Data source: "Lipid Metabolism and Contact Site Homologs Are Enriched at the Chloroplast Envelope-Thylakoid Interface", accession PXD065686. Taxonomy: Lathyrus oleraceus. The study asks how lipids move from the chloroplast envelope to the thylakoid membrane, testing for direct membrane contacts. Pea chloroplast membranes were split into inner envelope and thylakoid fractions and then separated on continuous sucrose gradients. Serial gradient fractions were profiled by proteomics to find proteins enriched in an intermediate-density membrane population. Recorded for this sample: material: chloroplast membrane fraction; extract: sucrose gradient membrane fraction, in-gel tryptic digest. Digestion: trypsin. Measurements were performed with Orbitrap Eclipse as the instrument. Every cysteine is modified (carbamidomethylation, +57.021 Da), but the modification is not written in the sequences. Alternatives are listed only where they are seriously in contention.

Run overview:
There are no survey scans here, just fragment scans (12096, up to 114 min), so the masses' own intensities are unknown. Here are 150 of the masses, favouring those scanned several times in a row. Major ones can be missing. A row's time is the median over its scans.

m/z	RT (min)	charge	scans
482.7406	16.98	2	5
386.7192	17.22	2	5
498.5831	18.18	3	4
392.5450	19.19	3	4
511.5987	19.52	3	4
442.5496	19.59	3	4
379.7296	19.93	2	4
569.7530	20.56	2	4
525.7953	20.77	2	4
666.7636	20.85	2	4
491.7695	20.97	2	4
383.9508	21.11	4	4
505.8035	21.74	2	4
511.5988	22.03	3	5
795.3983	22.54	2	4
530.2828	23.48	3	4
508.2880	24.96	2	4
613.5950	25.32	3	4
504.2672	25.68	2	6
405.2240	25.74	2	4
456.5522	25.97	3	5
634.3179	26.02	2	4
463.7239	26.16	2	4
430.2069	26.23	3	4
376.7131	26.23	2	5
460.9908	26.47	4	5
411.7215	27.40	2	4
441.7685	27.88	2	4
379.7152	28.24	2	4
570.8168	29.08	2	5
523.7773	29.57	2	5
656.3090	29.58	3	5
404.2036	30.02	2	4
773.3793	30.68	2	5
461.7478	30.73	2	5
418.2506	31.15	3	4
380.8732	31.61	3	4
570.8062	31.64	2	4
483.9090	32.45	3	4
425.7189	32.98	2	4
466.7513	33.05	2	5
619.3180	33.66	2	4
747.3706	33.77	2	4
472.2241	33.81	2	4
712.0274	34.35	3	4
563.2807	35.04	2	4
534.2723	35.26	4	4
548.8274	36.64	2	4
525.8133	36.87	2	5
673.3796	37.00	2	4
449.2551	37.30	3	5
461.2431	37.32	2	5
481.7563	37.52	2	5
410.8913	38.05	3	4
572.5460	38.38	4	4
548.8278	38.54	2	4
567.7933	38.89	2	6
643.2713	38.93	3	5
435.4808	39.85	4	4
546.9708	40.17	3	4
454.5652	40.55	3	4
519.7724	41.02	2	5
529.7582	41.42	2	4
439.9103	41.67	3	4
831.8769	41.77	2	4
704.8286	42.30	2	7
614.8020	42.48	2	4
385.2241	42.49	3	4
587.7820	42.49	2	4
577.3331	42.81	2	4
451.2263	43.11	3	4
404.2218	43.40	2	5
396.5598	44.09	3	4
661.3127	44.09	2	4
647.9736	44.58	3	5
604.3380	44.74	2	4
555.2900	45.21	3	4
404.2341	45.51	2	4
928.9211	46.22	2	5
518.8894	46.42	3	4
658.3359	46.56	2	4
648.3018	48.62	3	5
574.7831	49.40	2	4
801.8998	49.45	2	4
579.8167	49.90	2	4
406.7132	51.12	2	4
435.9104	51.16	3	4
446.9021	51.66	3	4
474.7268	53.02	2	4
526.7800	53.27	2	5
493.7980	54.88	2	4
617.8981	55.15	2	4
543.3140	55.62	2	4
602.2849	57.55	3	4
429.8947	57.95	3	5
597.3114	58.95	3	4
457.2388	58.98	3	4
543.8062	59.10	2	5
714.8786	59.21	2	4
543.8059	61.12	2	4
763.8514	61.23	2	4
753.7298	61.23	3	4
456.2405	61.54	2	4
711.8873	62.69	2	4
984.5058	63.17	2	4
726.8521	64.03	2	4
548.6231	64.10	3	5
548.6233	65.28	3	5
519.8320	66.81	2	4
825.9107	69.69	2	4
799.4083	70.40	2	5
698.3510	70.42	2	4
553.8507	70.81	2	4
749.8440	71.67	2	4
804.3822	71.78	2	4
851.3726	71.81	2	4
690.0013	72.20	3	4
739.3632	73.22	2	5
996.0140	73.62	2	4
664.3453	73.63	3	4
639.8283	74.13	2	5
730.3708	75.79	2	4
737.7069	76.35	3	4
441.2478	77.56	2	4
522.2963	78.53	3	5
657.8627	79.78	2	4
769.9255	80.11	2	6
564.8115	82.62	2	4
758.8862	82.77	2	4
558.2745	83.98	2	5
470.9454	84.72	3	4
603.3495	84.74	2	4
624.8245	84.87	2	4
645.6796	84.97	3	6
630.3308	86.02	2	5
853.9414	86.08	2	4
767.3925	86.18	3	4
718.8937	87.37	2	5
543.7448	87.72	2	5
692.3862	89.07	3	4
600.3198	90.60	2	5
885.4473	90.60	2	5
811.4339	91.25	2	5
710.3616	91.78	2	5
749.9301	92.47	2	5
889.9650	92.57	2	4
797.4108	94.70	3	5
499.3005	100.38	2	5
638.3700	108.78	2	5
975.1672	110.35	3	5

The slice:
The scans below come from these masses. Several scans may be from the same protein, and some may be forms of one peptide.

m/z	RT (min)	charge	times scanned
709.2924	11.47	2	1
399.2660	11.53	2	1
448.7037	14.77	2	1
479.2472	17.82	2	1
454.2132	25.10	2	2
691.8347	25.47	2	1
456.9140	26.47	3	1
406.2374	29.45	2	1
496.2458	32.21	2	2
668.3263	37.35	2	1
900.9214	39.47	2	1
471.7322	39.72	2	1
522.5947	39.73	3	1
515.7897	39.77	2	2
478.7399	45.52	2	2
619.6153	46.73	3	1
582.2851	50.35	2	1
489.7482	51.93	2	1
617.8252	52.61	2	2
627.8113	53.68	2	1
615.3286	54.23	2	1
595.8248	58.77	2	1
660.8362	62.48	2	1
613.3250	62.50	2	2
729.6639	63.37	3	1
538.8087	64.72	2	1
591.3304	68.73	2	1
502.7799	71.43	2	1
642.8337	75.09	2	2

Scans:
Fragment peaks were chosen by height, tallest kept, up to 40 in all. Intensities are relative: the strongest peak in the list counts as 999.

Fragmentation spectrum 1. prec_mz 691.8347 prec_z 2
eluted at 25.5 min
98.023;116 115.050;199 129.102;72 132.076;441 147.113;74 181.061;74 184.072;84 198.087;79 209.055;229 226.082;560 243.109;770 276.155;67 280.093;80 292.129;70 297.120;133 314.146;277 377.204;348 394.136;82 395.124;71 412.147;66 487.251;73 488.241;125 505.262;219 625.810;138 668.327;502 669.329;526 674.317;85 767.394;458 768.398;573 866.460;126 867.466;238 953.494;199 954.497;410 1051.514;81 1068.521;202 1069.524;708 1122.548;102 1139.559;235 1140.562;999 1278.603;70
Identified fragments: nothing assigned
Putative peptide: not identified
Some peaks fit a peptide that may have been co-isolated: NQADSVVYQTEK/2 at m/z 691.33, with y1 147.11, b2 243.11, y2 276.16, b3 314.15, y3 377.20, y4 505.26, y5 668.33, y6 767.39, y7 866.46, y8 953.49, y9 1068.52, y10 1139.56

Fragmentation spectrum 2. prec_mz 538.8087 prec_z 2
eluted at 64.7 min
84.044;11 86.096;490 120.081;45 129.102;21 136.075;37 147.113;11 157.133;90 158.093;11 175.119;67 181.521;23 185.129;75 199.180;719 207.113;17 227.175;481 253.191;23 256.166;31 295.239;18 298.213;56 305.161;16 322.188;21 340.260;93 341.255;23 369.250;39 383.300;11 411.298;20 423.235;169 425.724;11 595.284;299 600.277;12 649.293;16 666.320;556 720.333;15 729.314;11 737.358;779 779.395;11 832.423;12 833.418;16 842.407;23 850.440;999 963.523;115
Identified fragments:
175.12 → y1 +R
322.19 → y2 +F
423.24 → y3 +T
595.28 → y5 +GD
666.32 → y6 +A
737.36 → y7 +A
850.44 → y8 +L
425.72 → y8++
963.52 → y9 +L
227.18 → b2 +IL
340.26 → b3 +L
411.30 → b4 +A
158.09 → y1-NH3
305.16 → y2-NH3
649.29 → y6-NH3
720.33 → y7-NH3
833.42 → y8-NH3
199.18 → a2
383.30 → a4
157.13 → internal-LA-CO
185.13 → internal-LA
256.17 → internal-LAA
298.21 → internal-LLA
369.25 → internal-LLAA
86.10 → imm(L/I)
120.08 → imm(F)
Putative peptide: ILLAAGDTFR (high, 99%)
Protein: SRP54-type proteins GTP-binding domain-containing protein (KIW84_045153, A0A9D5ARC7)

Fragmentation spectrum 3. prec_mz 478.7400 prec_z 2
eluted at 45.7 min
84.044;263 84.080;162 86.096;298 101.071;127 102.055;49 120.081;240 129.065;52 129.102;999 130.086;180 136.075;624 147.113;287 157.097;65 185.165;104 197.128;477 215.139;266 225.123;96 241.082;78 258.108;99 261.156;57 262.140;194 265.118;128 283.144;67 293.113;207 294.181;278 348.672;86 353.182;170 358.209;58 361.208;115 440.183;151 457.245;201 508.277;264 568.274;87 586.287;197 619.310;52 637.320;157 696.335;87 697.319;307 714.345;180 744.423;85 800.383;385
Identified fragments:
147.11 → y1 +K
294.18 → y2 +F
457.25 → y3 +Y
586.29 → y4 +E
714.35 → y5 +Q
129.10 → y1-H2O
130.09 → y1-NH3
568.27 → y4-H2O
696.34 → y5-H2O
697.32 → y5-NH3
348.67 → y5-H2O++
225.12 → b2-H2O
353.18 → b3-H2O
102.06 → a1
215.14 → a2
258.11 → internal-QE
265.12 → internal-EY-CO
293.11 → internal-EY
440.18 → internal-EYF
84.04 → imm(E-H2O)
84.08 → imm(K-NH3)
86.10 → imm(L/I)
101.07 → imm(Q)
120.08 → imm(F)
136.08 → imm(Y)
Putative peptide: ELQEYFK (high, 99%)
Protein: Light-harvesting complex-like protein ohp2 (KIW84_065149, A0A9D5A721)

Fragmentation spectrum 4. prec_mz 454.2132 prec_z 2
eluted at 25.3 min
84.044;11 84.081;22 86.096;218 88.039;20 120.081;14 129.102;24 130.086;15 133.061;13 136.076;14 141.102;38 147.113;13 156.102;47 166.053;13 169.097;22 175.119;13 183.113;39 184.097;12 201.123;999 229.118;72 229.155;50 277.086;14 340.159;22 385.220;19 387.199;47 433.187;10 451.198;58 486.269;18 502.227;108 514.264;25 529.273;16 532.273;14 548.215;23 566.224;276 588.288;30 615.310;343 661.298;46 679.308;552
Identified fragments:
166.05 → y1 +M[+15.9949]
451.20 → y3 +RE
566.22 → y4 +D
679.31 → y5 +I
340.16 → y5++
229.12 → b2 +DI
277.09 → y2-H2O
387.20 → y3-CH4SO
433.19 → y3-H2O
502.23 → y4-CH4SO
548.22 → y4-H2O
615.31 → y5-CH4SO
661.30 → y5-H2O
88.04 → a1
201.12 → a2
385.22 → internal-IDR
514.26 → internal-IDRE
84.04 → imm(E-H2O)
86.10 → imm(L/I)
Putative peptide: DIIDREM[+15.9949] (high, 99%)
Protein: Thioredoxin domain-containing protein (KIW84_056158, A0A9D4WYK3)

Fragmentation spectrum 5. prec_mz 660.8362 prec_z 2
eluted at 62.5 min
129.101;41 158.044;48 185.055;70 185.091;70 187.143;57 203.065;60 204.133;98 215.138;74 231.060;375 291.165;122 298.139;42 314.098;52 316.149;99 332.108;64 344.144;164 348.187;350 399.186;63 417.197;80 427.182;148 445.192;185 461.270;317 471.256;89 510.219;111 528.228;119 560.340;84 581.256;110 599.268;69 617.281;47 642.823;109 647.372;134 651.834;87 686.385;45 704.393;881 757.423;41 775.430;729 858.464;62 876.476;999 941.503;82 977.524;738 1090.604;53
Identified fragments: nothing assigned
Putative peptide: unknown

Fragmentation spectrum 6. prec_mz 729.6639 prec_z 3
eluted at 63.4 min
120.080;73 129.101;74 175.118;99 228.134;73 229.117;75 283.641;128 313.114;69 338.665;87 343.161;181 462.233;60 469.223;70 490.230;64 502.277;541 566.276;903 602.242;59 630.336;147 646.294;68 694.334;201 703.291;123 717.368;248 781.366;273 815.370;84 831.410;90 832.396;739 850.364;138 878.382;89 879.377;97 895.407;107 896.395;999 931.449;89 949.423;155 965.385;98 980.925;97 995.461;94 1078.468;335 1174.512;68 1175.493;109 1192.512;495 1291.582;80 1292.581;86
Identified fragments: nothing assigned
Putative peptide: unknown

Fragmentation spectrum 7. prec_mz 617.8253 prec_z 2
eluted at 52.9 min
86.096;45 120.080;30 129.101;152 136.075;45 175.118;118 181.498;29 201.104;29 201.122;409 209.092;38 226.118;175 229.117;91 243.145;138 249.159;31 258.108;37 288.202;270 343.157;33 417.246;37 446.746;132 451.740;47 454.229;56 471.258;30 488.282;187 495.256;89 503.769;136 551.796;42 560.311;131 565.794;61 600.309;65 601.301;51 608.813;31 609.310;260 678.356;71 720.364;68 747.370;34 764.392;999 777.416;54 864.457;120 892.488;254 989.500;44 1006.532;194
Identified fragments:
175.12 → y1 +R
288.20 → y2 +I
417.25 → y3 +E
488.28 → y4 +A
764.39 → y6 +FE
892.49 → y7 +K
446.75 → y7++
1006.53 → y8 +N
503.77 → y8++
560.31 → y9++ +L
229.12 → b2 +DL
343.16 → b3 +N
471.26 → b4 +K
747.37 → b6 +FE
989.50 → y8-NH3
495.26 → y8-NH3++
551.80 → y9-NH3++
454.23 → b4-NH3
600.31 → b5-H2O
601.30 → b5-NH3
201.12 → a2
608.81 → precursor-H2O++
609.31 → precursor-NH3++
243.15 → internal-NK
86.10 → imm(L/I)
120.08 → imm(F)
Putative peptide: DLNKFEAEIR (high, 99%)
Protein: Thylakoid lumenal protein TL20.3, chloroplastic (KIW84_025236, A0A9D4YLC0)

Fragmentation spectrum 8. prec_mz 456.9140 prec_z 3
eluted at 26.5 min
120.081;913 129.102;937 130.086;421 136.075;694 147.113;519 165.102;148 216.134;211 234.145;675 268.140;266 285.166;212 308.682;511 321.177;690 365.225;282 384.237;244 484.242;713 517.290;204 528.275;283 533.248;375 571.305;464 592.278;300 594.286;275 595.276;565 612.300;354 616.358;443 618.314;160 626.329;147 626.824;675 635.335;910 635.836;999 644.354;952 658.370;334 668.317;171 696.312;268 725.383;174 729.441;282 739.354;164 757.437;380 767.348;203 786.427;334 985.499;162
Identified fragments:
147.11 → y1 +K
234.15 → y2 +S
321.18 → y3 +S
484.24 → y4 +Y
612.30 → y5 +Q
725.38 → y6 +L
985.50 → y8 +PY
571.31 → y9++ +R
635.34 → y10++ +Q
384.24 → b3 +VQR
644.35 → b5 +PY
757.44 → b6 +L
129.10 → y1-H2O
130.09 → y1-NH3
216.13 → y2-H2O
594.29 → y5-H2O
595.28 → y5-NH3
626.82 → y10-NH3++
616.36 → a5
729.44 → a6
285.17 → internal-QR
136.08 → imm(Y)
635.84 → y10++ iso1
Putative peptide: VQRPYLQYSSK (high, 99%)
Protein: Uncharacterized protein (KIW84_050580, A0A9D4WIW2)

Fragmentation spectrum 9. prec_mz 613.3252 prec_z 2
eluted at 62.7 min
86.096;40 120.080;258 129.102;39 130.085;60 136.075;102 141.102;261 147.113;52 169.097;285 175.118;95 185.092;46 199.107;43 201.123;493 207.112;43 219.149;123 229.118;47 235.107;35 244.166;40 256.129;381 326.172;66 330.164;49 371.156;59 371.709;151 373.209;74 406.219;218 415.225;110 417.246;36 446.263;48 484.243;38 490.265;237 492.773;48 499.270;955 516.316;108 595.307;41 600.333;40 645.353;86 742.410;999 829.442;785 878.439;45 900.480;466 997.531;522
Identified fragments:
175.12 → y1 +R
417.25 → y3 +LE
516.32 → y4 +V
645.35 → y5 +E
742.41 → y6 +P
371.71 → y6++
829.44 → y7 +S
415.23 → y7++
900.48 → y8 +A
997.53 → y9 +P
499.27 → y9++
229.12 → b2 +DL
326.17 → b3 +P
484.24 → b5 +AS
406.22 → y7-H2O++
490.27 → y9-H2O++
201.12 → a2
141.10 → internal-PA-CO
169.10 → internal-PA
185.09 → internal-SP
256.13 → internal-PAS
86.10 → imm(L/I)
Putative peptide: DLPASPEVLER (high, 99%)
Protein: Uncharacterized protein (KIW84_050580, A0A9D4WIW2)

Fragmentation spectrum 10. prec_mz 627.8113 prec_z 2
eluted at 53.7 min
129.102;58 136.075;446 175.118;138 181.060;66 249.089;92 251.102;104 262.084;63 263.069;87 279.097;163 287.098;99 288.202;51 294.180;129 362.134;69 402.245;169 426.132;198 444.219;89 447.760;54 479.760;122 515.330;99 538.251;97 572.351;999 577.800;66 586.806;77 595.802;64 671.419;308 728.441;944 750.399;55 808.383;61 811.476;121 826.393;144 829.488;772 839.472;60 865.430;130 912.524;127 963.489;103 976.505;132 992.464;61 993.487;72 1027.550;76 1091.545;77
Identified fragments:
175.12 → y1 +R
288.20 → y2 +L
402.25 → y3 +N
515.33 → y4 +I
572.35 → y5 +G
671.42 → y6 +V
728.44 → y7 +G
829.49 → y8 +T
1091.55 → y10 +DM[+15.9949]
279.10 → b2 +YD
426.13 → b3 +M[+15.9949]
811.48 → y8-H2O
912.52 → y9-CH4SO
479.76 → y9-H2O++
1027.55 → y10-CH4SO
362.13 → b3-CH4SO
251.10 → a2
249.09 → internal-M[+15.9949]T
263.07 → internal-DM[+15.9949]
136.08 → imm(Y)
Putative peptide: YDM[+15.9949]TGVGINLR (high, 99%)
Protein: C-terminal processing peptidase (KIW84_071701, A0A9D4VIZ7)

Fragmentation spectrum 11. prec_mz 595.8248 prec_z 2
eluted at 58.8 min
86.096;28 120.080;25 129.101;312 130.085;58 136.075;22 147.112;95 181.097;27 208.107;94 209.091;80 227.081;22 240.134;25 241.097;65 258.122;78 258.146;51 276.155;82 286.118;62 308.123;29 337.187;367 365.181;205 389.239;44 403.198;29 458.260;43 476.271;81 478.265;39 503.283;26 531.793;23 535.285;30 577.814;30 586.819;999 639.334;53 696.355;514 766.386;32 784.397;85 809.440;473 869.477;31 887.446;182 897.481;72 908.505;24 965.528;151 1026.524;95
Identified fragments: nothing assigned
Putative peptide: unknown

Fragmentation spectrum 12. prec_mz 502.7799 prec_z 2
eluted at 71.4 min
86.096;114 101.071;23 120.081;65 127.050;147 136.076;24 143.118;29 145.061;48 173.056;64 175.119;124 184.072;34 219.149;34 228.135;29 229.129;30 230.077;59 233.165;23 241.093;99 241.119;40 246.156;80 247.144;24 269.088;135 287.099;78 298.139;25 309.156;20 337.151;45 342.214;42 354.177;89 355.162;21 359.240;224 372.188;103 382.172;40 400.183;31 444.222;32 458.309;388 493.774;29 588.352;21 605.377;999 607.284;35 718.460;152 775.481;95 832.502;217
Identified fragments:
175.12 → y1 +R
246.16 → y2 +A
359.24 → y3 +L
458.31 → y4 +V
605.38 → y5 +F
718.46 → y6 +L
775.48 → y7 +G
832.50 → y8 +G
173.06 → b2 +GD
230.08 → b3 +G
287.10 → b4 +G
400.18 → b5 +L
229.13 → y2-NH3
342.21 → y3-NH3
588.35 → y5-NH3
269.09 → b4-H2O
382.17 → b5-H2O
145.06 → a2
372.19 → a5
493.77 → precursor-H2O++
219.15 → internal-FV-CO
228.14 → internal-GGL
247.14 → internal-FV
86.10 → imm(L/I)
120.08 → imm(F)
Putative peptide: GDGGLFVLAR (high, 99%)
Protein: Plastoglobulin-1, chloroplastic (PG1, Q9ZP40)

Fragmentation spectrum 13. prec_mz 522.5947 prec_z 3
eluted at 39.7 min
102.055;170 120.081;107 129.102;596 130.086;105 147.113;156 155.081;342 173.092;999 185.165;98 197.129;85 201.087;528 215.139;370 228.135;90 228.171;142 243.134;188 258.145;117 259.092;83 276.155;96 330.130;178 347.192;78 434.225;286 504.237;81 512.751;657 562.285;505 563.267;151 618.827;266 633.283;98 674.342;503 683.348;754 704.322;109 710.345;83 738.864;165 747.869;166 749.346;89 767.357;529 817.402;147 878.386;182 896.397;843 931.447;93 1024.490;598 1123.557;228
Identified fragments:
147.11 → y1 +K
276.16 → y2 +E
347.19 → y3 +A
434.23 → y4 +S
563.27 → y5 +E
767.36 → y7 +GF
896.40 → y8 +E
1024.49 → y9 +K
512.75 → y9++
1123.56 → y10 +V
562.29 → y10++
618.83 → y11++ +I
683.35 → y12++ +E
747.87 → y13++ +E
201.09 → b2 +AE
330.13 → b3 +E
129.10 → y1-H2O
130.09 → y1-NH3
258.15 → y2-H2O
749.35 → y7-H2O
878.39 → y8-H2O
504.24 → y9-NH3++
674.34 → y12-H2O++
738.86 → y13-H2O++
173.09 → a2
215.14 → internal-EI-CO
228.17 → internal-VK
243.13 → internal-EI
259.09 → internal-EE
102.06 → imm(E)
120.08 → imm(F)
Putative peptide: AEEIVKEGFESAEK (high, 99%)
Protein: Synechocystis YCF37 (KIW84_024807, A0A9D5BD31)
Likely interfering peptide: INLADDEVR/2 at m/z 522.77, with b2 228.14, y5 633.28, y6 704.32, y7 817.40, y8 931.45

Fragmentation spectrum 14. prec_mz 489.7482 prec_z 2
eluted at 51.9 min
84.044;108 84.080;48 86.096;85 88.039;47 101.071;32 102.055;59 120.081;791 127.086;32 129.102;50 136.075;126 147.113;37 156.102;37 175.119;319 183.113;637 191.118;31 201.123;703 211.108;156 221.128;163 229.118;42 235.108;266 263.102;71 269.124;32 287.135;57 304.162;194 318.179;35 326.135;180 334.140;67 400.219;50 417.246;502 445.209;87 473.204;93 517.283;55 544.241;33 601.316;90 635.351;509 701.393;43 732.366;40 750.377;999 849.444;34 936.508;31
Identified fragments:
175.12 → y1 +R
304.16 → y2 +E
417.25 → y3 +L
635.35 → y5 +FA
318.18 → y5++
750.38 → y6 +D
849.44 → y7 +V
229.12 → b2 +EV
287.14 → y2-NH3
400.22 → y3-NH3
732.37 → y6-H2O
211.11 → b2-H2O
326.14 → b3-H2O
473.20 → b4-H2O
544.24 → b5-H2O
102.06 → a1
201.12 → a2
235.11 → internal-DF-CO
263.10 → internal-DF
334.14 → internal-DFA
84.04 → imm(E-H2O)
86.10 → imm(L/I)
88.04 → imm(D)
120.08 → imm(F)
Putative peptide: EVDFALER (high, 99%)
Protein: ARC6 IMS domain-containing protein (KIW84_060142, A0A9D4W021)

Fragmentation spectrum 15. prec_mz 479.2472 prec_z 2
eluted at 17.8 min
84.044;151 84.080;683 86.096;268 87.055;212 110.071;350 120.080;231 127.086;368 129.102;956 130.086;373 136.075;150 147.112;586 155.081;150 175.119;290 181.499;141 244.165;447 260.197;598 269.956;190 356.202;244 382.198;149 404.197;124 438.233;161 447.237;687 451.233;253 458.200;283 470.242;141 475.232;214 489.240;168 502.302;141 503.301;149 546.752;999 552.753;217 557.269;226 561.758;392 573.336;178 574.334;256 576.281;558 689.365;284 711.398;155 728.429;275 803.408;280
Identified fragments:
147.11 → y1 +K
244.17 → y2 +P
404.20 → y3 +C
475.23 → y4 +A
576.28 → y5 +T
689.37 → y6 +L
803.41 → y7 +N
155.08 → b2 +GP
129.10 → y1-H2O
130.09 → y1-NH3
127.09 → a2
470.24 → precursor-H2O++
84.08 → imm(K-NH3)
86.10 → imm(L/I)
87.06 → imm(N)
Putative peptide: GPNLTACPK (high, 99%)
Protein: CBM20 domain-containing protein (KIW84_021965, A0A9D5B621)

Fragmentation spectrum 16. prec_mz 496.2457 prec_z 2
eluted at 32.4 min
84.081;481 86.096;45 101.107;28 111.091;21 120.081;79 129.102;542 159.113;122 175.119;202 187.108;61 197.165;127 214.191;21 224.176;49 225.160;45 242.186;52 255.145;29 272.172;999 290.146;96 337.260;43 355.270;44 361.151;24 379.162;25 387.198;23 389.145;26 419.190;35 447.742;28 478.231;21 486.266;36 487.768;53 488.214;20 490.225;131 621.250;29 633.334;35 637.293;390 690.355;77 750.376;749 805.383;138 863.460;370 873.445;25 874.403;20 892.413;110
Identified fragments: nothing assigned
Putative peptide: unidentified
Some peaks fit a peptide that may have been co-isolated: KLLFAEDR/2 at m/z 496.28, with y1 175.12, b2 242.19, y2 290.15, b3 355.27, y3 419.19, y4 490.23, y5 637.29, y6 750.38, y7 863.46

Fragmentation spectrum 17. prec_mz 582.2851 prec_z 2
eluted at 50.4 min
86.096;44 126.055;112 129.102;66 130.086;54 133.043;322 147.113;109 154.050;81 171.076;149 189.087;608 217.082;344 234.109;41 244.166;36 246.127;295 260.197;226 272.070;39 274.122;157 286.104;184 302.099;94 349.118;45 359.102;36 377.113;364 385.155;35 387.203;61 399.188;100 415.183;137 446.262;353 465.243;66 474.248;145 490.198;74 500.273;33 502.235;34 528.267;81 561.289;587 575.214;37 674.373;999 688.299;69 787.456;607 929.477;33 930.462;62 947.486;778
Identified fragments:
147.11 → y1 +K
260.20 → y2 +L
446.26 → y4 +GE
561.29 → y5 +D
674.37 → y6 +I
787.46 → y7 +L
947.49 → y8 +C
474.25 → y8++
217.08 → b2 +SE
377.11 → b3 +C
490.20 → b4 +L
129.10 → y1-H2O
130.09 → y1-NH3
929.48 → y8-H2O
930.46 → y8-NH3
465.24 → y8-H2O++
359.10 → b3-H2O
189.09 → a2
349.12 → a3
246.13 → internal-CL-CO
274.12 → internal-CL
302.10 → internal-DGE
415.18 → internal-IDGE
502.24 → internal-CLID
86.10 → imm(L/I)
133.04 → imm(C(cam))
Putative peptide: SECLIDGELK (high, 99%)
Protein: Protoporphyrinogen oxidase (KIW84_064321, A0A9D5A5Z7)

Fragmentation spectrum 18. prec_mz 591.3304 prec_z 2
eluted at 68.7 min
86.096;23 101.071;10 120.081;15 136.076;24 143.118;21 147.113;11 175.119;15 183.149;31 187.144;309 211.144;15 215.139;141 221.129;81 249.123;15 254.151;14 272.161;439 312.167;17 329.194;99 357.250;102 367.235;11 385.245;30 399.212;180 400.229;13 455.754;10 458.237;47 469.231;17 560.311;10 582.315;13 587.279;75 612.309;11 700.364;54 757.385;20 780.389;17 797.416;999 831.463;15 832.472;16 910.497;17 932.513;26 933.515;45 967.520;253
Identified fragments:
175.12 → y1 +R
329.19 → y3 +PG
458.24 → y4 +E
587.28 → y5 +E
700.36 → y6 +L
797.42 → y7 +P
399.21 → y7++
910.50 → y8 +L
455.75 → y8++
967.52 → y9 +G
215.14 → b2 +TL
272.16 → b3 +G
385.25 → b4 +L
312.17 → y3-NH3
780.39 → y7-NH3
254.15 → b3-H2O
367.24 → b4-H2O
932.51 → b9-H2O
187.14 → a2
357.25 → a4
183.15 → internal-LP-CO
211.14 → internal-LP
469.23 → internal-PLEE
86.10 → imm(L/I)
Putative peptide: TLGLPLEEPGR (high, 99%)
Protein: Protein PLASTID TRANSCRIPTIONALLY ACTIVE 10 (KIW84_054056, A0A9D5AHM6)

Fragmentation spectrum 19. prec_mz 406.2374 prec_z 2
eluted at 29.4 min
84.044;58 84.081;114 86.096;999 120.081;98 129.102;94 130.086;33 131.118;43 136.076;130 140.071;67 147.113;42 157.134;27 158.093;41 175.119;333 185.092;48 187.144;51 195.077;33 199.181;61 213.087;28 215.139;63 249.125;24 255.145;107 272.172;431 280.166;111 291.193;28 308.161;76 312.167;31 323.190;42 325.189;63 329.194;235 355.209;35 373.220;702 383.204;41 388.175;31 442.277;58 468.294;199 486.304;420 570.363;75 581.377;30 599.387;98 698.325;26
Identified fragments: nothing assigned
Putative peptide: no reliable match

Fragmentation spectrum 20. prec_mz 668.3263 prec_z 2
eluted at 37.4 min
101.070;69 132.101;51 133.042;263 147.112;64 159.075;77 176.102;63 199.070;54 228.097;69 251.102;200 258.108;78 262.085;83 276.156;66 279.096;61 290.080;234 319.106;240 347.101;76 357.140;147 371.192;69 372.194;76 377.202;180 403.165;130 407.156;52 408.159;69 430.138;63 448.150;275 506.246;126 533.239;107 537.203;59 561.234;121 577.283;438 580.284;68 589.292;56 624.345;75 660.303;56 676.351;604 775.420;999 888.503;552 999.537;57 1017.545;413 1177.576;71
Identified fragments:
147.11 → y1 +K
276.16 → y2 +E
377.20 → y3 +T
506.25 → y4 +E
577.28 → y5 +A
676.35 → y6 +V
775.42 → y7 +V
888.50 → y8 +I
1017.55 → y9 +E
1177.58 → y10 +C
589.29 → y10++
159.08 → b2 +TG
319.11 → b3 +C
448.15 → b4 +E
561.23 → b5 +I
660.30 → b6 +V
999.54 → y9-H2O
580.28 → y10-H2O++
430.14 → b4-H2O
533.24 → a5
262.09 → internal-CE-CO
290.08 → internal-CE
347.10 → internal-GCE
403.17 → internal-CEI
133.04 → imm(C(cam))
Putative peptide: TGCEIVVAETEK (high, 99%)
Protein: SRP54-type proteins GTP-binding domain-containing protein (KIW84_045153, A0A9D5ARC7)

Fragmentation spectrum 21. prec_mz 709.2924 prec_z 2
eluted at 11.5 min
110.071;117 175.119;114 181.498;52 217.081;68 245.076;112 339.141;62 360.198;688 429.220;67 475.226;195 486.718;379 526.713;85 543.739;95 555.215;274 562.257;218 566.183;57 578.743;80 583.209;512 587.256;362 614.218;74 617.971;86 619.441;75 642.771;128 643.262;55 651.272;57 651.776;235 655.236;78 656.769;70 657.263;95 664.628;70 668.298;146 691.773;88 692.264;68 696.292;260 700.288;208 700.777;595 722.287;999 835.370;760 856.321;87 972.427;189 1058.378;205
Identified fragments: nothing assigned
Putative peptide: none found

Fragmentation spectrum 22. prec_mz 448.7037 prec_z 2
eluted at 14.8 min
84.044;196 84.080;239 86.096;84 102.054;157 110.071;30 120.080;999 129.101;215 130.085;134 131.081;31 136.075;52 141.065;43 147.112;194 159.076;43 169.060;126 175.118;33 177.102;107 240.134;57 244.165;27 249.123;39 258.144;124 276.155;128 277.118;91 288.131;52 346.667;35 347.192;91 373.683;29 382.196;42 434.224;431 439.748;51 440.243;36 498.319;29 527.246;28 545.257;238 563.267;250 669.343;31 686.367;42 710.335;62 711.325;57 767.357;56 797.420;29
Relative to scan 13, the neutral mass is about 669.37 Da lighter. The peaks in common include scan 13's y1, y2, y3, y4, y5 and y7.
Identified fragments:
147.11 → y1 +K
276.16 → y2 +E
347.19 → y3 +A
434.22 → y4 +S
563.27 → y5 +E
710.34 → y6 +F
767.36 → y7 +G
129.10 → y1-H2O
130.09 → y1-NH3
258.14 → y2-H2O
545.26 → y5-H2O
346.67 → y6-H2O++
169.06 → b2-H2O
102.05 → a1
159.08 → a2
249.12 → internal-FE-CO
277.12 → internal-FE
84.04 → imm(E-H2O)
84.08 → imm(K-NH3)
120.08 → imm(F)
Putative peptide: EGFESAEK (high, 99%)
Protein: Synechocystis YCF37 (KIW84_024807, A0A9D5BD31)

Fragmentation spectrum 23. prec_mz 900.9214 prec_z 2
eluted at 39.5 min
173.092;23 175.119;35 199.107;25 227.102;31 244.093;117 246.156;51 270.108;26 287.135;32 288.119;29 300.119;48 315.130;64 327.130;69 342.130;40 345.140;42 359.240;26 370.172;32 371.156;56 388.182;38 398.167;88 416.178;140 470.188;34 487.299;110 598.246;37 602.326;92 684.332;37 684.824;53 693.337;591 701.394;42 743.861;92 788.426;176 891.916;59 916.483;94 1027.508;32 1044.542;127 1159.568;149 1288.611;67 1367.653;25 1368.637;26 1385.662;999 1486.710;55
Identified fragments:
175.12 → y1 +R
246.16 → y2 +A
359.24 → y3 +I
487.30 → y4 +Q
602.33 → y5 +D
701.39 → y6 +V
788.43 → y7 +S
916.48 → y8 +Q
1044.54 → y9 +Q
1159.57 → y10 +D
1288.61 → y11 +E
1385.66 → y12 +P
693.34 → y12++
1486.71 → y13 +T
743.86 → y13++
244.09 → b3 +GAD
315.13 → b4 +A
416.18 → b5 +T
1027.51 → y9-NH3
1367.65 → y12-H2O
1368.64 → y12-NH3
684.33 → y12-H2O++
684.82 → y12-NH3++
398.17 → b5-H2O
287.14 → a4
388.18 → a5
891.92 → precursor-H2O++
173.09 → internal-AT
199.11 → internal-TP
227.10 → internal-PE
270.11 → internal-DAT-H2O
288.12 → internal-DAT
342.13 → internal-PED
470.19 → internal-PEDQ
598.25 → internal-PEDQQ
Putative peptide: GADATPEDQQSVDQIAR (high, 99%)
Protein: Plastid-lipid-associated protein 4 (KIW84_015819, A0A9D5BRU4)

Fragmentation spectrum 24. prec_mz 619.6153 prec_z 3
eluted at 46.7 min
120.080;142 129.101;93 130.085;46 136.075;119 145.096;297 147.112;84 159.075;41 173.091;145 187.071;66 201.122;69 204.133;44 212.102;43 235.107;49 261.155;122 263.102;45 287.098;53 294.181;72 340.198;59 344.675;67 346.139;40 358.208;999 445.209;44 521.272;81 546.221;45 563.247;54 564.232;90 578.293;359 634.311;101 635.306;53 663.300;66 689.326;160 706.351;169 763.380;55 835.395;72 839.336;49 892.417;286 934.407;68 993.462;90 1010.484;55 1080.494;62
Identified fragments: nothing assigned
Putative peptide: unidentified

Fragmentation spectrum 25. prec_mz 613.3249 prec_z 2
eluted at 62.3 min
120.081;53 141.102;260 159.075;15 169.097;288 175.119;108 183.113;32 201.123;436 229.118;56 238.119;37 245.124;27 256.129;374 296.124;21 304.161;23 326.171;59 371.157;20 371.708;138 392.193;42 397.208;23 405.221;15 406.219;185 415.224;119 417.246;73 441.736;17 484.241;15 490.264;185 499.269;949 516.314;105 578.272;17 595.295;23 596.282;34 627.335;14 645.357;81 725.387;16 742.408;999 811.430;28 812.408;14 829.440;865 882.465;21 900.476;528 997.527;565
The same precursor as scan 9 and at about the same time. The peaks in common include scan 9's y5, y6, y6++, y7, y7++, y8, y9 and y9++.
Identified fragments:
175.12 → y1 +R
304.16 → y2 +E
417.25 → y3 +L
516.31 → y4 +V
645.36 → y5 +E
742.41 → y6 +P
371.71 → y6++
829.44 → y7 +S
415.22 → y7++
900.48 → y8 +A
997.53 → y9 +P
499.27 → y9++
229.12 → b2 +DL
326.17 → b3 +P
397.21 → b4 +A
484.24 → b5 +S
725.39 → y6-NH3
811.43 → y7-H2O
812.41 → y7-NH3
406.22 → y7-H2O++
882.47 → y8-H2O
441.74 → y8-H2O++
490.26 → y9-H2O++
201.12 → a2
141.10 → internal-PA-CO
159.08 → internal-AS
169.10 → internal-PA
238.12 → internal-PAS-H2O
256.13 → internal-PAS
Putative peptide: DLPASPEVLER (high, 99%)
Protein: Uncharacterized protein (KIW84_050580, A0A9D4WIW2)

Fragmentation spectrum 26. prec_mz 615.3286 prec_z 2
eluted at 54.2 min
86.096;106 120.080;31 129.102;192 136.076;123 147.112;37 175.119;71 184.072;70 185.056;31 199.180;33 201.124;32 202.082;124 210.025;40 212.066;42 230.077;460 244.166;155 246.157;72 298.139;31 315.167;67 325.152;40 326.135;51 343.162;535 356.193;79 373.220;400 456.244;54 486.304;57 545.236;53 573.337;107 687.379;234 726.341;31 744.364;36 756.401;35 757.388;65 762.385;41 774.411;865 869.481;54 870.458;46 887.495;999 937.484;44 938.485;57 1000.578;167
Identified fragments:
175.12 → y1 +R
373.22 → y3 +PT
486.30 → y4 +I
573.34 → y5 +S
687.38 → y6 +N
774.41 → y7 +S
887.50 → y8 +L
1000.58 → y9 +I
230.08 → b2 +ND
343.16 → b3 +I
456.24 → b4 +L
356.19 → y3-NH3
756.40 → y7-H2O
757.39 → y7-NH3
869.48 → y8-H2O
212.07 → b2-H2O
325.15 → b3-H2O
326.14 → b3-NH3
726.34 → b7-H2O
202.08 → a2
315.17 → a3
201.12 → internal-LS
86.10 → imm(L/I)
Putative peptide: NDILSNSIPTR (high, 99%)
Protein: C-terminal processing peptidase (KIW84_071701, A0A9D4VIZ7)

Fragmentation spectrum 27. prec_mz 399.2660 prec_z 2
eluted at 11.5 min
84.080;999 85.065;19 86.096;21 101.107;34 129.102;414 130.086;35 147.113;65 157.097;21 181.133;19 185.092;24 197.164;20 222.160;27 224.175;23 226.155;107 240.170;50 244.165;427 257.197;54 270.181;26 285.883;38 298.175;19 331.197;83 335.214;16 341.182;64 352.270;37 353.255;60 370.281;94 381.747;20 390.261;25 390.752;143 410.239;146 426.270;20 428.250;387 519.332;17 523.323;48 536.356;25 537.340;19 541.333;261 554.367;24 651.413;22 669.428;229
Identified fragments:
147.11 → y1 +K
244.17 → y2 +P
331.20 → y3 +S
428.25 → y4 +P
541.33 → y5 +I
669.43 → y6 +K
335.21 → y6++
257.20 → b2 +KK
370.28 → b3 +I
554.37 → b5 +PS
651.41 → b6 +P
129.10 → y1-H2O
130.09 → y1-NH3
226.16 → y2-H2O
410.24 → y4-H2O
523.32 → y5-H2O
240.17 → b2-NH3
352.27 → b3-H2O
353.26 → b3-NH3
536.36 → b5-H2O
537.34 → b5-NH3
101.11 → a1
390.26 → precursor-H2O++
390.75 → precursor-NH3++
157.10 → internal-PS-CO
185.09 → internal-PS
298.18 → internal-IPS
426.27 → internal-KIPS
84.08 → imm(K-NH3)
86.10 → imm(L/I)
Putative peptide: KKIPSPK (high, 99%)
Protein: Uncharacterized protein (KIW84_071551, A0A9D4ZTV3)

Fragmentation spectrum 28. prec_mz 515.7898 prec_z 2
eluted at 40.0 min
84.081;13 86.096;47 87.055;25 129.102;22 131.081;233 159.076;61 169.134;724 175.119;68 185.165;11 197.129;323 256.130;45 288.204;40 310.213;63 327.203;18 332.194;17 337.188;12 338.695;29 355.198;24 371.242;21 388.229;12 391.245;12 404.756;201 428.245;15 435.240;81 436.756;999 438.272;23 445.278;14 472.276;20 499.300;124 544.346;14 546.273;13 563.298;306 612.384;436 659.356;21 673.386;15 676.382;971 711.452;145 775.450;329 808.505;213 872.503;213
Identified fragments:
175.12 → y1 +R
288.20 → y2 +I
435.24 → y3 +M[+15.9949]
563.30 → y4 +Q
676.38 → y5 +L
338.70 → y5++
775.45 → y6 +V
388.23 → y6++
872.50 → y7 +P
436.76 → y7++
472.28 → y8++ +A
159.08 → b2 +SA
256.13 → b3 +P
355.20 → b4 +V
371.24 → y3-CH4SO
499.30 → y4-CH4SO
546.27 → y4-NH3
612.38 → y5-CH4SO
659.36 → y5-NH3
711.45 → y6-CH4SO
808.51 → y7-CH4SO
404.76 → y7-CH4SO++
428.25 → y7-NH3++
337.19 → b4-H2O
131.08 → a2
327.20 → a4
169.13 → internal-PV-CO
197.13 → internal-PV
310.21 → internal-PVL
438.27 → internal-PVLQ
86.10 → imm(L/I)
Putative peptide: SAPVLQM[+15.9949]IR (high, 99%)
Protein: Thylakoid membrane protein slr0575 (KIW84_011567, A0A9D5BFD0)

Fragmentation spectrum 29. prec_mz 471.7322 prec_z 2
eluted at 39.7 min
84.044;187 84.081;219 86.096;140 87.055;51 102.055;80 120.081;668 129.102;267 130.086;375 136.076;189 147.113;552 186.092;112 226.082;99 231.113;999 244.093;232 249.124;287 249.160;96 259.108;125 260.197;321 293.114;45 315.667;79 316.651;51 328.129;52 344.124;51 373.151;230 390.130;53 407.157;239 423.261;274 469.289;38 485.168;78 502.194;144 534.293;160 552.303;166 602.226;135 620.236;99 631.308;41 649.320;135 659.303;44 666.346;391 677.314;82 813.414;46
Identified fragments:
147.11 → y1 +K
260.20 → y2 +I
423.26 → y3 +Y
552.30 → y4 +E
666.35 → y5 +N
813.41 → y6 +F
129.10 → y1-H2O
130.09 → y1-NH3
534.29 → y4-H2O
649.32 → y5-NH3
259.11 → b2-H2O
373.15 → b3-H2O
502.19 → b4-H2O
102.06 → a1
249.12 → a2
226.08 → internal-NE-H2O
244.09 → internal-NE
293.11 → internal-EY
407.16 → internal-NEY
84.04 → imm(E-H2O)
84.08 → imm(K-NH3)
86.10 → imm(L/I)
87.06 → imm(N)
120.08 → imm(F)
136.08 → imm(Y)
Putative peptide: EFNEYIK (high, 99%)
Protein: Protein PLASTID TRANSCRIPTIONALLY ACTIVE 10 (KIW84_054056, A0A9D5AHM6)

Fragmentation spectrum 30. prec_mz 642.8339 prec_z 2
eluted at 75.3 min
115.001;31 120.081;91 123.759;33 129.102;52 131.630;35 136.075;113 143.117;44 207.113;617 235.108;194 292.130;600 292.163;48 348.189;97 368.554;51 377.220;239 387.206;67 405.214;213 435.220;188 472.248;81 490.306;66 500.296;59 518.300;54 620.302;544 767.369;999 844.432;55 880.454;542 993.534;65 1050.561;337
Identified fragments:
348.19 → y4
435.22 → y5 +S
620.30 → y7 +GQ
767.37 → y8 +F
880.45 → y9 +I
993.53 → y10 +L
1050.56 → y11 +G
235.11 → b2 +SF
292.13 → b3 +G
405.21 → b4 +L
518.30 → b5 +I
129.10 → y1-H2O
387.21 → b4-H2O
207.11 → a2
377.22 → a4
490.31 → a5
120.08 → imm(F)
Putative peptide: SFGLIFGQSGSGK (high, 99%)
Protein: ABC transporter I member 11 (KIW84_035469, A0A9D4Y1D5)

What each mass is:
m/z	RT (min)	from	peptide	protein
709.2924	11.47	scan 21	no label	-
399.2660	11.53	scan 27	KKIPSPK	Uncharacterized protein (A0A9D4ZTV3)
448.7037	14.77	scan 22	EGFESAEK	Synechocystis YCF37 (A0A9D5BD31)
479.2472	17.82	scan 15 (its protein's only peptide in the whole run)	GPNLTACPK	CBM20 domain-containing protein (A0A9D5B621) (rests on one peptide)
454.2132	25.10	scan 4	DIIDREM[+15.9949]	Thioredoxin domain-containing protein (A0A9D4WYK3)
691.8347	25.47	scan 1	no label	-
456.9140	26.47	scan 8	VQRPYLQYSSK	Uncharacterized protein (A0A9D4WIW2)
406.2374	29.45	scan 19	no label	-
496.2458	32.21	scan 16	no label	-
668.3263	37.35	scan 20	TGCEIVVAETEK	SRP54-type proteins GTP-binding domain-containing protein (A0A9D5ARC7)
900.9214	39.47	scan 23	GADATPEDQQSVDQIAR	Plastid-lipid-associated protein 4 (A0A9D5BRU4)
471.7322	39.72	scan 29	EFNEYIK	Protein PLASTID TRANSCRIPTIONALLY ACTIVE 10 (A0A9D5AHM6)
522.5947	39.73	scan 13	AEEIVKEGFESAEK	Synechocystis YCF37 (A0A9D5BD31)
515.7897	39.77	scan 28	SAPVLQM[+15.9949]IR	Thylakoid membrane protein slr0575 (A0A9D5BFD0)
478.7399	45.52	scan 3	ELQEYFK	Light-harvesting complex-like protein ohp2 (A0A9D5A721)
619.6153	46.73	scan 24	no label	-
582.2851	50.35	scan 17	SECLIDGELK	Protoporphyrinogen oxidase (A0A9D5A5Z7)
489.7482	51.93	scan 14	EVDFALER	ARC6 IMS domain-containing protein (A0A9D4W021)
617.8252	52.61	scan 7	DLNKFEAEIR	Thylakoid lumenal protein TL20.3, chloroplastic (A0A9D4YLC0)
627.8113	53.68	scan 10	YDM[+15.9949]TGVGINLR	C-terminal processing peptidase (A0A9D4VIZ7)
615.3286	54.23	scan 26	NDILSNSIPTR	C-terminal processing peptidase (A0A9D4VIZ7)
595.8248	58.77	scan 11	no label	-
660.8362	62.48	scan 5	no label	-
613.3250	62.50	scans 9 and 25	DLPASPEVLER	Uncharacterized protein (A0A9D4WIW2)
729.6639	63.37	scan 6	no label	-
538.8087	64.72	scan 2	ILLAAGDTFR	SRP54-type proteins GTP-binding domain-containing protein (A0A9D5ARC7)
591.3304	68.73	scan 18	TLGLPLEEPGR	Protein PLASTID TRANSCRIPTIONALLY ACTIVE 10 (A0A9D5AHM6)
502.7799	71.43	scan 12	GDGGLFVLAR	PG1
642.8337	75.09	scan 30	SFGLIFGQSGSGK	ABC transporter I member 11 (A0A9D4Y1D5)

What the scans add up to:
- Scans 2 and 20: 2 peptides of SRP54-type proteins GTP-binding domain-containing protein (KIW84_045153, A0A9D5ARC7). These scans cover residues 196-205 and 219-230 of its 367 residues.
- Scans 8, 9 and 25: 2 peptides of Uncharacterized protein (KIW84_050580, A0A9D4WIW2). These scans cover residues 196-206 and 307-317 of its 356 residues.
- Scans 10 and 26: 2 peptides of C-terminal processing peptidase (KIW84_071701, A0A9D4VIZ7). These scans cover residues 129-139 and 172-182 of its 466 residues.
- Scans 13 and 22: 2 peptides of Synechocystis YCF37 (KIW84_024807, A0A9D5BD31). These scans cover residues 84-97 of its 161 residues.
- Scans 18 and 29: 2 peptides of Protein PLASTID TRANSCRIPTIONALLY ACTIVE 10 (KIW84_054056, A0A9D5AHM6). These scans cover residues 558-568 and 636-642 of its 697 residues.